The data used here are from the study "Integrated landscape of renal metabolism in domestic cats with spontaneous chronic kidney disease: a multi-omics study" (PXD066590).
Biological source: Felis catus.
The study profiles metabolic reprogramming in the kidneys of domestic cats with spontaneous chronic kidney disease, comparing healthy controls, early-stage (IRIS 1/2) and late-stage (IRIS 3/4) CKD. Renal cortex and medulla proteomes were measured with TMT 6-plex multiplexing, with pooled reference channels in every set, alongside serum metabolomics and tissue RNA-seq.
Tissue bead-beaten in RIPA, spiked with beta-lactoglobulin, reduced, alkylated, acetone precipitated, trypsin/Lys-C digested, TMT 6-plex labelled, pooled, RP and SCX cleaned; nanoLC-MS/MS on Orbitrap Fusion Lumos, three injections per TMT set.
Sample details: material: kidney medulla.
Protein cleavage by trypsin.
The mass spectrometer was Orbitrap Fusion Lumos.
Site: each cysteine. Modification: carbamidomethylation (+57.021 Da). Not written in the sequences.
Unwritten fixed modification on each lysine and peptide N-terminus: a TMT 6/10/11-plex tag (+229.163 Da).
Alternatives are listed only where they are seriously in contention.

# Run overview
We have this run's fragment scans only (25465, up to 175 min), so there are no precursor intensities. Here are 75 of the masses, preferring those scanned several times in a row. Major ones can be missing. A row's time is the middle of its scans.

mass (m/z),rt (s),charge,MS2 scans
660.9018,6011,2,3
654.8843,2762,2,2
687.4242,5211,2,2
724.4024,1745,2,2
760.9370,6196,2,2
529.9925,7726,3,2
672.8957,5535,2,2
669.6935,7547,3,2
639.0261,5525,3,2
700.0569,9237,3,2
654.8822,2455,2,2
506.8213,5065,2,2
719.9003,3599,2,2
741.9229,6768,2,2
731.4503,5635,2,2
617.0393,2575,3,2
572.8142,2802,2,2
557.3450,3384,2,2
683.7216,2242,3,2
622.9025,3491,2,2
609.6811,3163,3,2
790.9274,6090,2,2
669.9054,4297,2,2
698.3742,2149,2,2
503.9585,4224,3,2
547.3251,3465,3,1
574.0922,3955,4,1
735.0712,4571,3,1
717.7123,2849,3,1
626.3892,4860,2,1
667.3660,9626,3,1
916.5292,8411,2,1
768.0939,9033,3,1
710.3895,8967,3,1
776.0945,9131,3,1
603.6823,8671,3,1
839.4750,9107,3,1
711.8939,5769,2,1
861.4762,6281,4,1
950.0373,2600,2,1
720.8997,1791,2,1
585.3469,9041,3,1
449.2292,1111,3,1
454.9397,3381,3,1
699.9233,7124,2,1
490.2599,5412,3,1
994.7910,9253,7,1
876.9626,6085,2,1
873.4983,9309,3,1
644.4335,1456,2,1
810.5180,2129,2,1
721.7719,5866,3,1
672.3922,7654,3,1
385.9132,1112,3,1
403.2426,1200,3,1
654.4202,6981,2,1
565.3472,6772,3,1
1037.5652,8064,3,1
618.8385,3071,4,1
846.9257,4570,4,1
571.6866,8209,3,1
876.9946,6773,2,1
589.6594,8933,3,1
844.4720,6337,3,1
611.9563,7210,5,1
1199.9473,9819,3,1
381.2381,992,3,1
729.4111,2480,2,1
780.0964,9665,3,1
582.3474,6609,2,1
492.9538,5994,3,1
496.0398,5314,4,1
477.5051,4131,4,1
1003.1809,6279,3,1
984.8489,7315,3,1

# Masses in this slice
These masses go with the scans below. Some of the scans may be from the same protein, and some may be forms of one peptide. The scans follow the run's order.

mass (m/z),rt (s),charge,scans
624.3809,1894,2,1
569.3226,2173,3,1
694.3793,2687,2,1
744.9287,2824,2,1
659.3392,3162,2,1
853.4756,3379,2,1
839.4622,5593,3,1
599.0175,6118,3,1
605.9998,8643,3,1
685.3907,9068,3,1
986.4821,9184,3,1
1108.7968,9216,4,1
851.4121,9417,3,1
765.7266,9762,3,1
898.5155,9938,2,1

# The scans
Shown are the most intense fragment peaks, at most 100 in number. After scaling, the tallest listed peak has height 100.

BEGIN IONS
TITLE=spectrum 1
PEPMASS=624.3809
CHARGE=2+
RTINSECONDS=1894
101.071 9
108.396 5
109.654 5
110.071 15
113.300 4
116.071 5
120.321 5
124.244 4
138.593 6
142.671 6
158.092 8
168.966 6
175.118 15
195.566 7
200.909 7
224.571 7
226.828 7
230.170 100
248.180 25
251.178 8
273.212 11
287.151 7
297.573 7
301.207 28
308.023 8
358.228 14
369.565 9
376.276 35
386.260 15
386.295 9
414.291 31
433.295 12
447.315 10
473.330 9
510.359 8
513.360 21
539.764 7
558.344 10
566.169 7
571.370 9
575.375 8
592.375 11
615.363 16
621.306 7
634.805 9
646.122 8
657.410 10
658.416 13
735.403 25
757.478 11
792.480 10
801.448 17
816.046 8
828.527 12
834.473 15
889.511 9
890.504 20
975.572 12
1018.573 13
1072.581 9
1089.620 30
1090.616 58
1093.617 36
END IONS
Top candidate: ALVCQAK
Probability: 99%
Could also be: none in contention
From: Ig-like domain-containing protein (VCAM1, A0ABI7Z2Z2)
Assignments: 101.071 is Q immonium; 230.170 is whole tag; 273.212 is a(1); 301.207 is b(1); 376.276 is y(1); 386.295 is a(2); 414.291 is b(2); 447.315 is y(2); 513.360 is b(3); 558.344 is y(3)-NH3; 575.375 is y(3); 735.403 is y(4); 801.448 is b(5); 834.473 is y(5)

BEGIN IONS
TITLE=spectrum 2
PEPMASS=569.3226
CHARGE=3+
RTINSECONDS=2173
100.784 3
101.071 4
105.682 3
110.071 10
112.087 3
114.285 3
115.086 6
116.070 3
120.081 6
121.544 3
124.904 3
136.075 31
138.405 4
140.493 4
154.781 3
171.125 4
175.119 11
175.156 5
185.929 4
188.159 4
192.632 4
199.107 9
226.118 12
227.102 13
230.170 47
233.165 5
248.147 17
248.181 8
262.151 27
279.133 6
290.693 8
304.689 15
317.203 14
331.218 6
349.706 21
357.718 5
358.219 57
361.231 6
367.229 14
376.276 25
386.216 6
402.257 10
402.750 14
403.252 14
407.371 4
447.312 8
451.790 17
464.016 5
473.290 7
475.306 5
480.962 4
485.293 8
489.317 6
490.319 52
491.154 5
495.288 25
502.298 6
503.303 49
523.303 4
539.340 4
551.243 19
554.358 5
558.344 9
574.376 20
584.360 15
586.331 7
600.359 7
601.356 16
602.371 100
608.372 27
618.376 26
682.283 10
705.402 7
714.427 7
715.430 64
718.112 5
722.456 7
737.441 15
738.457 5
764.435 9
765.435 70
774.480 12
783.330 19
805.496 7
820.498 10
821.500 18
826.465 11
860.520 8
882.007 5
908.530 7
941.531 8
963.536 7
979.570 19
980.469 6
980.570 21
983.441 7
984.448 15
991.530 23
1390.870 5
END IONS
Top candidate: TATVYPEPQNK
Probability: 99%
Could also be: none in contention
From: Malic enzyme (ME1, A0ABI7X4M8)
Assignments: 101.071 is Q immonium; 136.075 is Y immonium; 199.107 is int. PE-CO; 226.118 is int. PQ; 227.102 is int. PE; 230.170 is whole tag; 331.218 is b(1); 349.706 is y(4)-NH3++; 358.219 is y(4)++; 376.276 is y(1); 402.257 is b(2); 473.290 is y(2)-NH3; 475.306 is a(3); 485.293 is b(3)-H2O; 490.319 is y(2); 503.303 is b(3); 574.376 is a(4); 584.360 is b(4)-H2O; 601.356 is y(3)-NH3; 602.371 is b(4); 618.376 is y(3); 715.430 is y(4); 737.441 is a(5); 765.435 is b(5); 826.465 is y(5)-H2O; 941.531 is y(6); 963.536 is a(7); 991.530 is b(7)

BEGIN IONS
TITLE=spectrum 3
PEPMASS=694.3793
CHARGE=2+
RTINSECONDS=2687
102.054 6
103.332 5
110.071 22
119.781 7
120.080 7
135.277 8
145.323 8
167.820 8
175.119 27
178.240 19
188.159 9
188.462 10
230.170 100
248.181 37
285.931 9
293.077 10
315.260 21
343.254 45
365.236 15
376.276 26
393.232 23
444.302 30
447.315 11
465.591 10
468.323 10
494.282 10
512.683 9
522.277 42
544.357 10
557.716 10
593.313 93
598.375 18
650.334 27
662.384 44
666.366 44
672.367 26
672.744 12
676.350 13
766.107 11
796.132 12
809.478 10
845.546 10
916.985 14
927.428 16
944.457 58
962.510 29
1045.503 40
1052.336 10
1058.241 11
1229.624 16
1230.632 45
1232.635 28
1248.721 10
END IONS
Top candidate: ITPGPNFQER
Probability: 99%
Could also be: none in contention
From: Palmdelphin (PALMD, A0ABI7YQL4)
Assignments: 102.054 is E immonium; 120.080 is F immonium; 175.119 is y(1); 230.170 is whole tag; 315.260 is a(1); 343.254 is b(1); 444.302 is b(2); 598.375 is b(4); 809.478 is b(6); 927.428 is y(8)-NH3; 944.457 is y(8); 1045.503 is y(9)

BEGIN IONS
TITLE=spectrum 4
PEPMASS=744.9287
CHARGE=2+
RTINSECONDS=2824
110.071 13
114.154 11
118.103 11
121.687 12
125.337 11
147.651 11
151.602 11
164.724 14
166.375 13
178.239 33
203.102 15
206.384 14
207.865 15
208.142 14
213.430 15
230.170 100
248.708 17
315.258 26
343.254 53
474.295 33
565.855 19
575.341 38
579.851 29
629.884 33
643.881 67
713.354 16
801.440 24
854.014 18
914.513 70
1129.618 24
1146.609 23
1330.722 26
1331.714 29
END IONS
Top candidate: LMTPEKQPS
Probability: 99%
Could also be: none in contention
From: fatty acid amide hydrolase (FAAH, A0ABI8A8D0)
Assignments: 203.102 is y(2); 230.170 is whole tag; 315.258 is a(1); 343.254 is b(1); 474.295 is b(2); 575.341 is b(3); 579.851 is b(6)++; 643.881 is b(7)++; 801.440 is b(5); 914.513 is y(6); 1146.609 is y(8)

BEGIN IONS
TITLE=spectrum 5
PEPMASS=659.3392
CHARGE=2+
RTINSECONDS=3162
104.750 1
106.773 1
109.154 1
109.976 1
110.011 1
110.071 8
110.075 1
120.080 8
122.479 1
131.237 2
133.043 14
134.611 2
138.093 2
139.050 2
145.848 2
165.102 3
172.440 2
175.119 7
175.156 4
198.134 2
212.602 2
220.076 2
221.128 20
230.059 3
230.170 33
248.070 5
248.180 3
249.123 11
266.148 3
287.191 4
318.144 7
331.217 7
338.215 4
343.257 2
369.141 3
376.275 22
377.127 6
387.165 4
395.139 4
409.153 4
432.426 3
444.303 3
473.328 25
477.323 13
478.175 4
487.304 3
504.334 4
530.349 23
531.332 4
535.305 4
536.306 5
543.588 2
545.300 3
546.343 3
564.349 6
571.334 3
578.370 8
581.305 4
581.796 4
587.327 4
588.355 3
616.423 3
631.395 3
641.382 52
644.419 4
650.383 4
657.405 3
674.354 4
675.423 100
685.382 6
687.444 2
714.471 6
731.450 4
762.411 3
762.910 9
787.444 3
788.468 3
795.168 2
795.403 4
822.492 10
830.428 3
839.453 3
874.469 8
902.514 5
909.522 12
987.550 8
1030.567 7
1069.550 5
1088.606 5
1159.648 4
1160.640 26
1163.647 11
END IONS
Top candidate: unassigned
A peptide near this m/z would explain some peaks: TLSLSGNQLR, 2+, precursor 659.39. Ions: 175.119 is y(1); 444.303 is b(2); 531.332 is b(3); 587.327 is y(5); 644.419 is b(4); 674.354 is y(6); 731.450 is b(5); 787.444 is y(7); 788.468 is b(6); 874.469 is y(8); 902.514 is b(7); 1030.567 is b(8)

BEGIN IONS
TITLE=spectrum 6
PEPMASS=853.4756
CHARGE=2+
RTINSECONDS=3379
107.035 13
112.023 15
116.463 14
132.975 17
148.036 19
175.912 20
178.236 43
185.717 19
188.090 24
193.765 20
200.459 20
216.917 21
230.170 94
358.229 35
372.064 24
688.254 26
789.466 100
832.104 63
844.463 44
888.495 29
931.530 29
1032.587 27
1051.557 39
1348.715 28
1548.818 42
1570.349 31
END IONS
Top candidate: QSTQTLYVNVAPR
Probability: 90%
Could also be: none in contention
From: Ig-like domain-containing protein (VCAM1, A0ABI7Z2Z2)
Assignments: 230.170 is whole tag; 358.229 is b(1); 844.463 is precursor-H2O++; 888.495 is b(6); 931.530 is y(8); 1032.587 is y(9); 1051.557 is b(7); 1348.715 is y(12)

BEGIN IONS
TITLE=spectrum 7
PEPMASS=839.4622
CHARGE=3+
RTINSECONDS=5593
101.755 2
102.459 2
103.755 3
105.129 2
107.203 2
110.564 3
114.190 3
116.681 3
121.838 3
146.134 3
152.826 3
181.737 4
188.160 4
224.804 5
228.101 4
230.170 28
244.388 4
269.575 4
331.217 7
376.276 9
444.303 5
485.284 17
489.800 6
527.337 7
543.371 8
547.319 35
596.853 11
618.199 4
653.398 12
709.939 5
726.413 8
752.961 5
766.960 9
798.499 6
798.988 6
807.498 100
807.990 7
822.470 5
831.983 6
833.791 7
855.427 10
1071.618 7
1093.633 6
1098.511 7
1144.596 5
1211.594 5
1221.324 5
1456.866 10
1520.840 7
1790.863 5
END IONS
Top candidate: YIKDDVILNEPSADAPAAR
Probability: 90%
Could also be: none in contention
From: Integral membrane protein 2 (ITM2B, A0ABI7ZB15)
Assignments: 230.170 is whole tag; 485.284 is y(5); 489.800 is b(4)++; 547.319 is b(5)++; 596.853 is b(6)++; 653.398 is b(7)++; 709.939 is b(8)++; 766.960 is b(9)++; 822.470 is b(10)-H2O++; 833.791 is precursor-NH3+++; 855.427 is y(9); 1093.633 is b(5); 1098.511 is y(11); 1211.594 is y(12)

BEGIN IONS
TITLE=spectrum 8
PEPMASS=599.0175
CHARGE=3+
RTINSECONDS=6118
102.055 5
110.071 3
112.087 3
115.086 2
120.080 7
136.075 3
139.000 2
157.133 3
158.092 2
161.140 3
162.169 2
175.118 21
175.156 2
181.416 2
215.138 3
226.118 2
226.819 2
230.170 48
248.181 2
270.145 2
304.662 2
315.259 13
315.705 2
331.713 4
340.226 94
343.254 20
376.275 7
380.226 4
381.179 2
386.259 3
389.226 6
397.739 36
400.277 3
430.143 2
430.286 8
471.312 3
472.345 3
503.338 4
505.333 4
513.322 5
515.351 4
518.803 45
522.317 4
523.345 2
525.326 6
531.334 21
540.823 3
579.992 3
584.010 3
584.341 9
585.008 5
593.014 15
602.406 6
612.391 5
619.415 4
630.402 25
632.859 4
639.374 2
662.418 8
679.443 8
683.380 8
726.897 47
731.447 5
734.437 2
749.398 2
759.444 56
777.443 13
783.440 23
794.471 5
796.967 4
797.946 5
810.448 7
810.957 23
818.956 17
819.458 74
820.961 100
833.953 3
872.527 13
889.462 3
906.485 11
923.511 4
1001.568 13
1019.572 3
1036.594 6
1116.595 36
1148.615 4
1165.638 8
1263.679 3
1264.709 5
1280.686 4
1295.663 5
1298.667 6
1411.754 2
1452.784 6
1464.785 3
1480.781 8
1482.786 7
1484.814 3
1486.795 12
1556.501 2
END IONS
Top candidate: ISTVELEDFKR
Probability: 99%
Could also be: none in contention
From: Asporin (ASPN, A0ABI7X2L0)
Assignments: 102.055 is E immonium; 112.087 is R-NH3 immonium; 120.080 is F immonium; 158.092 is y(1)-NH3; 175.118 is y(1); 230.170 is whole tag; 315.259 is a(1); 331.713 is y(3)-NH3++; 340.226 is y(3)++; 343.254 is b(1); 389.226 is y(4)-NH3++; 397.739 is y(4)++; 430.286 is b(2); 503.338 is a(3); 505.333 is int. FK; 513.322 is b(3)-H2O; 515.351 is y(2)-NH3; 518.803 is y(6)++; 531.334 is b(3); 593.014 is precursor-H2O+++; 602.406 is a(4); 612.391 is b(4)-H2O; 630.402 is b(4); 632.859 is y(8)++; 662.418 is y(3)-NH3; 679.443 is y(3); 683.380 is y(9)++; 726.897 is y(10)++; 731.447 is a(5); 749.398 is int. EDFK; 759.444 is b(5); 777.443 is y(4)-NH3; 794.471 is y(4); 872.527 is b(6); 906.485 is y(5)-NH3; 923.511 is y(5); 1001.568 is b(7); 1019.572 is y(6)-NH3; 1036.594 is y(6); 1116.595 is b(8); 1148.615 is y(7)-NH3; 1165.638 is y(7); 1264.709 is y(8); 1452.784 is y(10)

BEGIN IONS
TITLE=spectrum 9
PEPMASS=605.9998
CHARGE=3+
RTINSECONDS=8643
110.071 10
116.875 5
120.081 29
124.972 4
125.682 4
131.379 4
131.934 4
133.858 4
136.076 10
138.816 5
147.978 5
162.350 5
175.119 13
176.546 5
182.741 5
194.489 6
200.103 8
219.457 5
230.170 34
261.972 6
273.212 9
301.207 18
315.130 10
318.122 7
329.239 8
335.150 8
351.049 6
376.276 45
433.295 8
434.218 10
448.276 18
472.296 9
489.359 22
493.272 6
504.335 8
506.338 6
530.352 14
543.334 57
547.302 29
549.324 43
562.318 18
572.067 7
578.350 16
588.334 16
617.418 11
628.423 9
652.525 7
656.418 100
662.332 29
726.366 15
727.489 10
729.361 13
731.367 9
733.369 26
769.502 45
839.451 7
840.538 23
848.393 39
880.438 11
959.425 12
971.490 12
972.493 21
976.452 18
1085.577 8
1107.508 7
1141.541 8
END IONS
Top candidate: VVDLLAQDADIVCR
Probability: 99%
Could also be: none in contention
From: Adenylosuccinate synthetase isozyme 2 (ADSS2, A0ABI7WL55)
Assignments: 175.119 is y(1); 200.103 is int. AQ; 230.170 is whole tag; 315.130 is int. AQD; 318.122 is y(2)-NH3; 329.239 is b(1); 335.150 is y(2); 434.218 is y(3); 543.334 is b(3); 547.302 is y(4); 628.423 is a(4); 656.418 is b(4); 662.332 is y(5); 733.369 is y(6); 769.502 is b(5); 840.538 is b(6); 848.393 is y(7); 959.425 is y(8)-NH3; 976.452 is y(8)

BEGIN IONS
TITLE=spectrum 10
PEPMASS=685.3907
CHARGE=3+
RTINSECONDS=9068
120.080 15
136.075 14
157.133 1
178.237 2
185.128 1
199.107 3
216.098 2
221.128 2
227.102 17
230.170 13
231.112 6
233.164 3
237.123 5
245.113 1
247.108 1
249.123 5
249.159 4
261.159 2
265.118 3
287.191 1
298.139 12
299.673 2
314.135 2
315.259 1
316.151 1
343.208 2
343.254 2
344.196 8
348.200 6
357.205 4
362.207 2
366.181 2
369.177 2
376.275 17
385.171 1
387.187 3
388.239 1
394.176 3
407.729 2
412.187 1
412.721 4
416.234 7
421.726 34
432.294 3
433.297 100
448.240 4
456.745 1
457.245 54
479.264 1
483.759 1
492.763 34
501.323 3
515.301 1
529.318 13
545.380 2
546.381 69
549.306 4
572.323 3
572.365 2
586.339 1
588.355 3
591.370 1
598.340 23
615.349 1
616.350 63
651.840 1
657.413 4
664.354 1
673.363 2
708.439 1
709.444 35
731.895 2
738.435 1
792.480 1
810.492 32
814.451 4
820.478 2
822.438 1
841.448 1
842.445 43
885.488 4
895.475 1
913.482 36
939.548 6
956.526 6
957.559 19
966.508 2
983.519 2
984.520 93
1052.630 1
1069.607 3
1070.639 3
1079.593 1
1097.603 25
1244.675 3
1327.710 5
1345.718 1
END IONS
Top candidate: GELSPEAALFTYIGK
Probability: 99%
Could also be: none in contention
From: fatty acid amide hydrolase (FAAH, A0ABI8A8D0)
Assignments: 120.080 is F immonium; 136.075 is Y immonium; 157.133 is int. AL-CO; 185.128 is int. AL; 199.107 is int. PE-CO; 221.128 is int. FT-CO; 227.102 is int. PE; 230.170 is whole tag; 231.112 is int. FT-H2O; 233.164 is int. LF-CO; 237.123 is int. TY-CO; 247.108 is int. TY-H2O; 249.123 is int. FT; 261.159 is int. LF; 265.118 is int. TY; 287.191 is b(1); 298.139 is int. PEA; 314.135 is int. SPE; 344.196 is int. LFT-H2O; 362.207 is int. LFT; 369.177 is int. PEAA; 376.275 is y(1); 385.171 is int. SPEA; 388.239 is a(2); 394.176 is int. FTY-H2O; 412.187 is int. FTY; 416.234 is b(2); 433.297 is y(2); 501.323 is a(3); 529.318 is b(3); 546.381 is y(3); 588.355 is a(4); 598.340 is b(4)-H2O; 616.350 is b(4); 709.444 is y(4); 792.480 is y(5)-H2O; 810.492 is y(5); 814.451 is a(6); 842.445 is b(6); 885.488 is a(7); 895.475 is b(7)-H2O; 913.482 is b(7); 939.548 is y(6)-H2O; 956.526 is a(8); 957.559 is y(6); 966.508 is b(8)-H2O; 984.520 is b(8); 1052.630 is y(7)-H2O; 1069.607 is a(9); 1070.639 is y(7); 1079.593 is b(9)-H2O; 1097.603 is b(9); 1244.675 is b(10); 1327.710 is b(11)-H2O; 1345.718 is b(11)

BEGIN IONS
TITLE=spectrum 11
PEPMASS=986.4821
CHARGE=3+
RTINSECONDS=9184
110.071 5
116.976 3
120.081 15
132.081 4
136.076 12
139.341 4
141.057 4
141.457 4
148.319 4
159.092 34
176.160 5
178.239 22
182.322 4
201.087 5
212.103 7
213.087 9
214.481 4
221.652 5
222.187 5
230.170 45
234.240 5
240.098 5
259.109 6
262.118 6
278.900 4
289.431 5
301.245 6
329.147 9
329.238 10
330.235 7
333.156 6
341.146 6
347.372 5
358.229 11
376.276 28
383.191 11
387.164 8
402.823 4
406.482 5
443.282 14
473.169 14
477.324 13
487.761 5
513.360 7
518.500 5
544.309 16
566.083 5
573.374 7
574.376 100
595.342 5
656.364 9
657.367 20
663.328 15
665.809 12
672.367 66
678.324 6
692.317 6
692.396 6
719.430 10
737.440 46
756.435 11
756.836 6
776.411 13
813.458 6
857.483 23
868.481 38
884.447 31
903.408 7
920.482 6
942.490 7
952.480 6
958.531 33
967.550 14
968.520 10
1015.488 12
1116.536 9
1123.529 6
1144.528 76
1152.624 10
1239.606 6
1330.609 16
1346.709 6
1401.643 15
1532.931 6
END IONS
Top candidate: QWQPDMEWAEQFGGAVMYPTK
Probability: 99%
Could also be: none in contention
From: NADH dehydrogenase [ubiquinone] iron-sulfur protein 2, mitochondrial (NDUFS2, A0ABI7XZL4)
Assignments: 120.081 is F immonium; 136.076 is Y immonium; 159.092 is W immonium; 201.087 is int. AE; 213.087 is int. PD; 230.170 is whole tag; 262.118 is int. FGG; 329.147 is int. AEQ; 330.235 is a(1); 333.156 is int. QFG; 341.146 is int. QPD; 358.229 is b(1); 376.276 is y(1); 387.164 is int. EWA; 473.169 is int. PDME; 477.324 is y(2); 544.309 is b(2); 574.376 is y(3); 672.367 is b(3); 719.430 is y(4)-H2O; 737.440 is y(4); 868.481 is y(5); 884.447 is b(5); 967.550 is y(6); 1015.488 is b(6); 1116.536 is a(7); 1144.528 is b(7); 1152.624 is y(9); 1330.609 is b(8); 1401.643 is b(9)

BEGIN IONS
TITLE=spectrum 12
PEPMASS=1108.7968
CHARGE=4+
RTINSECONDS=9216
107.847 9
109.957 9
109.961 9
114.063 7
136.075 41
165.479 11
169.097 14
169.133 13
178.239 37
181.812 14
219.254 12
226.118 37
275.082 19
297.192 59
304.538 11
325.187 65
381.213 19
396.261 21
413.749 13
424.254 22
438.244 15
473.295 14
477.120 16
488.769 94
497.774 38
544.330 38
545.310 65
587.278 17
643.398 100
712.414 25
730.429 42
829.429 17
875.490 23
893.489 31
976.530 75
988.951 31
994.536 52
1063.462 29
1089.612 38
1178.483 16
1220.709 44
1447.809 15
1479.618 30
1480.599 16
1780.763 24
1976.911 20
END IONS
Top candidate: ATAAVSYTLLYNCLDFPAGVVPVTTVTAEDEAQMEHYR
Probability: 90%
Could also be: none in contention
From: fatty acid amide hydrolase (FAAH, A0ABI8A8D0)
Assignments: 136.075 is Y immonium; 169.097 is int. PA; 226.118 is int. PAG; 275.082 is int. NC; 325.187 is int. PAGV; 424.254 is int. PAGVV; 473.295 is b(3); 544.330 is b(4); 643.398 is b(5); 712.414 is b(6)-H2O; 730.429 is b(6); 875.490 is b(7)-H2O; 893.489 is b(7); 976.530 is b(8)-H2O; 988.951 is y(17)++; 994.536 is b(8); 1063.462 is y(8); 1089.612 is b(9)-H2O; 1178.483 is y(9); 1220.709 is b(10); 1479.618 is y(12); 1780.763 is y(15); 1976.911 is y(17)

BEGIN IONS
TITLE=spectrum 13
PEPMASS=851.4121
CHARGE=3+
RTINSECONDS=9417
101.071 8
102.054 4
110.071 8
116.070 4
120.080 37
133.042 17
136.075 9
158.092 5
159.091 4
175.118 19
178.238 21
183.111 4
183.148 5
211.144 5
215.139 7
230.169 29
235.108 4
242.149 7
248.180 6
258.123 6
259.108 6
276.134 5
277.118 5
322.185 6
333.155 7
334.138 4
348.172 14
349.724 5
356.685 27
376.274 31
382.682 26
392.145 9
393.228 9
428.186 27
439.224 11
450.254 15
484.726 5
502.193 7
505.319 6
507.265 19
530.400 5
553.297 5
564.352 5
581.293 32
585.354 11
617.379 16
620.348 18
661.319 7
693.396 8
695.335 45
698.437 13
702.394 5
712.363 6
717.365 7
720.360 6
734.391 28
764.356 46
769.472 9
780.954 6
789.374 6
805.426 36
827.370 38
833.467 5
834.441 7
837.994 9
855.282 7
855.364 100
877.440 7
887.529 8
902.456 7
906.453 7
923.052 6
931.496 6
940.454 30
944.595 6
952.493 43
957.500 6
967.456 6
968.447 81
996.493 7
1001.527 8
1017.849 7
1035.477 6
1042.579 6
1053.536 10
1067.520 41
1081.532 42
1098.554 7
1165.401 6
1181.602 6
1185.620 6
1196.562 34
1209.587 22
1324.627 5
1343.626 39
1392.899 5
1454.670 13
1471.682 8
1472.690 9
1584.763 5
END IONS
Top candidate: YGMNCLIQFEDFANINAFR
Probability: 99%
Could also be: none in contention
From: Malic enzyme (ME1, A0ABI7X4M8)
Assignments: 101.071 is Q immonium; 102.054 is E immonium; 120.080 is F immonium; 133.042 is C(cam) immonium; 136.075 is Y immonium; 158.092 is y(1)-NH3; 175.118 is y(1); 230.169 is whole tag; 242.149 is int. IQ; 259.108 is int. FE-H2O; 276.134 is int. QF; 277.118 is int. FE; 322.185 is y(2); 333.155 is int. FAN; 334.138 is int. DFA; 392.145 is int. FED; 393.228 is b(1); 450.254 is b(2); 507.265 is y(4); 553.297 is a(3); 581.293 is b(3); 620.348 is y(5); 695.335 is b(4); 717.365 is y(6)-NH3; 734.391 is y(6); 805.426 is y(7); 827.370 is a(5); 855.364 is b(5); 940.454 is a(6); 952.493 is y(8); 968.447 is b(6); 1053.536 is a(7); 1067.520 is y(9); 1081.532 is b(7); 1196.562 is y(10); 1209.587 is b(8); 1343.626 is y(11); 1454.670 is y(12)-NH3; 1471.682 is y(12); 1472.690 is y(12) M+1; 1584.763 is y(13)

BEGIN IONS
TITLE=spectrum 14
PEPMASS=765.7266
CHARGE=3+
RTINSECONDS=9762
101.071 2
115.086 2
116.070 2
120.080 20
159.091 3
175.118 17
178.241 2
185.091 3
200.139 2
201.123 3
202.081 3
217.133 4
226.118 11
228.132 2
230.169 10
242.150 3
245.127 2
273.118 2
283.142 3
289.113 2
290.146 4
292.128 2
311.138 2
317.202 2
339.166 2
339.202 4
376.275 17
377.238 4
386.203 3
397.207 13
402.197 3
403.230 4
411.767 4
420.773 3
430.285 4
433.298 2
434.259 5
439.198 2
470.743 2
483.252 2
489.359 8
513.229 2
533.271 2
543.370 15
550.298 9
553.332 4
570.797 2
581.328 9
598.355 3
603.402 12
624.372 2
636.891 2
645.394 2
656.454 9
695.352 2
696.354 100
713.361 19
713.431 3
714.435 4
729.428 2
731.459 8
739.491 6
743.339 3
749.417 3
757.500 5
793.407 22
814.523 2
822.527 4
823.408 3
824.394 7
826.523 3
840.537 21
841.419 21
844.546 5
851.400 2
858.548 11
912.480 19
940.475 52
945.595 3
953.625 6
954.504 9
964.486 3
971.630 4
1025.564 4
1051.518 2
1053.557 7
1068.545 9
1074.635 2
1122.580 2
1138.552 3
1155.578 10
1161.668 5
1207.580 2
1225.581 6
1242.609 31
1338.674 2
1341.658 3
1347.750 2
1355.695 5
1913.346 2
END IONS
Top candidate: FGFDPFISSNIQYFLDR
Probability: 99%
Could also be: none in contention
From: Protein-serine/threonine kinase (PDK3, A0ABI7YB08)
Assignments: 101.071 is Q immonium; 120.080 is F immonium; 175.118 is y(1); 200.139 is int. NI-CO; 201.123 is int. IS; 202.081 is int. SN; 217.133 is int. PF-CO; 228.132 is int. NI; 230.169 is whole tag; 242.150 is int. IQ; 245.127 is int. PF; 273.118 is y(2)-NH3; 283.142 is int. YF-CO; 289.113 is int. SSN; 290.146 is y(2); 292.128 is int. QY; 311.138 is int. YF; 377.238 is b(1); 386.203 is y(3)-NH3; 402.197 is int. ISSN; 403.230 is y(3); 434.259 is b(2); 439.198 is int. QYF; 533.271 is y(4)-NH3; 550.298 is y(4); 553.332 is a(3); 581.328 is b(3); 695.352 is y(5)-H2O; 696.354 is b(4); 713.361 is y(5); 793.407 is b(5); 823.408 is y(6)-H2O; 824.394 is y(6)-NH3; 841.419 is y(6); 912.480 is a(6); 940.475 is b(6); 954.504 is y(7); 1025.564 is a(7); 1051.518 is y(8)-NH3; 1053.557 is b(7); 1068.545 is y(8); 1122.580 is b(8)-H2O; 1138.552 is y(9)-NH3; 1155.578 is y(9); 1225.581 is y(10)-NH3; 1242.609 is y(10); 1338.674 is y(11)-NH3; 1341.658 is b(10); 1355.695 is y(11)

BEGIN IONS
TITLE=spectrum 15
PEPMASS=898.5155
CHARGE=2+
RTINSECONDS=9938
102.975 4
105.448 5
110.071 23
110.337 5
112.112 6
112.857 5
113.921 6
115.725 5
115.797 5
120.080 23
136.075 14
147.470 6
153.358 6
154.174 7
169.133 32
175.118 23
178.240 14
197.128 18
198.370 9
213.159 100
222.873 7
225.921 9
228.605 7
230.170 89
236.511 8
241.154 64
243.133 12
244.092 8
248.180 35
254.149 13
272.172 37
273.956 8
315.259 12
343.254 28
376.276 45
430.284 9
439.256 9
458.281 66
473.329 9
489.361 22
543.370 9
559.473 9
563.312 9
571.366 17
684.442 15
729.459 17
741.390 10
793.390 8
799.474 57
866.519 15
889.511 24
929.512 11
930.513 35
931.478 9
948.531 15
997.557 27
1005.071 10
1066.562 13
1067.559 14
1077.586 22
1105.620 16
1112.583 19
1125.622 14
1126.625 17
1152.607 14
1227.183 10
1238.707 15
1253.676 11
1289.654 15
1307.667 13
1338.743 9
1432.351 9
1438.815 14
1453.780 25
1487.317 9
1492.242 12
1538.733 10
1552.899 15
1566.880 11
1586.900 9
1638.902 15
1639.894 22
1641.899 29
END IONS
Top candidate: LDILDMFTEIK
Probability: 99%
Could also be: none in contention
From: Adenylosuccinate synthetase isozyme 2 (ADSS2, A0ABI7WL55)
Assignments: 120.080 is F immonium; 230.170 is whole tag; 315.259 is a(1); 343.254 is b(1); 376.276 is y(1); 430.284 is a(2); 458.281 is b(2); 489.361 is y(2); 543.370 is a(3); 571.366 is b(3); 684.442 is b(4); 799.474 is b(5); 866.519 is y(5); 889.511 is precursor-H2O++; 930.513 is b(6); 997.557 is y(6); 1077.586 is b(7); 1112.583 is y(7); 1289.654 is b(9)-H2O; 1307.667 is b(9); 1338.743 is y(9); 1453.780 is y(10)

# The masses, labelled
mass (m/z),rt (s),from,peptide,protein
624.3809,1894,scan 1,ALVCQAK,VCAM1
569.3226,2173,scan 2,TATVYPEPQNK,ME1
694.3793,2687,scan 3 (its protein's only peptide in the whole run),ITPGPNFQER,PALMD (rests on one peptide)
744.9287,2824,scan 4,LMTPEKQPS,FAAH
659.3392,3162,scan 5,unknown,-
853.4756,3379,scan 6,QSTQTLYVNVAPR,VCAM1
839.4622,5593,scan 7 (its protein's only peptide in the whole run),YIKDDVILNEPSADAPAAR,ITM2B (rests on one peptide)
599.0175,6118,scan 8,ISTVELEDFKR,ASPN
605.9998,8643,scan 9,VVDLLAQDADIVCR,ADSS2
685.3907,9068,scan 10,GELSPEAALFTYIGK,FAAH
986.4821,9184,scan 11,QWQPDMEWAEQFGGAVMYPTK,NDUFS2
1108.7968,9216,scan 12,ATAAVSYTLLYNCLDFPAGVVPVTTVTAEDEAQMEHYR,FAAH
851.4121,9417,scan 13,YGMNCLIQFEDFANINAFR,ME1
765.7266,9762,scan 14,FGFDPFISSNIQYFLDR,PDK3
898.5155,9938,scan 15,LDILDMFTEIK,ADSS2

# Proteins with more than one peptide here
- Scans 1 and 6: 2 peptides of Ig-like domain-containing protein (VCAM1, A0ABI7Z2Z2). These scans cover residues 249-255 and 557-569 of its 796 residues.
- Scans 2 and 13: 2 peptides of Malic enzyme (ME1, A0ABI7X4M8). These scans cover residues 248-266 and 538-548 of its 584 residues.
- Scans 4, 10 and 12: 3 peptides of fatty acid amide hydrolase (FAAH, A0ABI8A8D0). These scans cover residues 174-188, 572-609 and 656-664 of its 664 residues.
- Scans 9 and 15: 2 peptides of Adenylosuccinate synthetase isozyme 2 (ADSS2, A0ABI7WL55). These scans cover residues 46-59 and 363-373 of its 456 residues.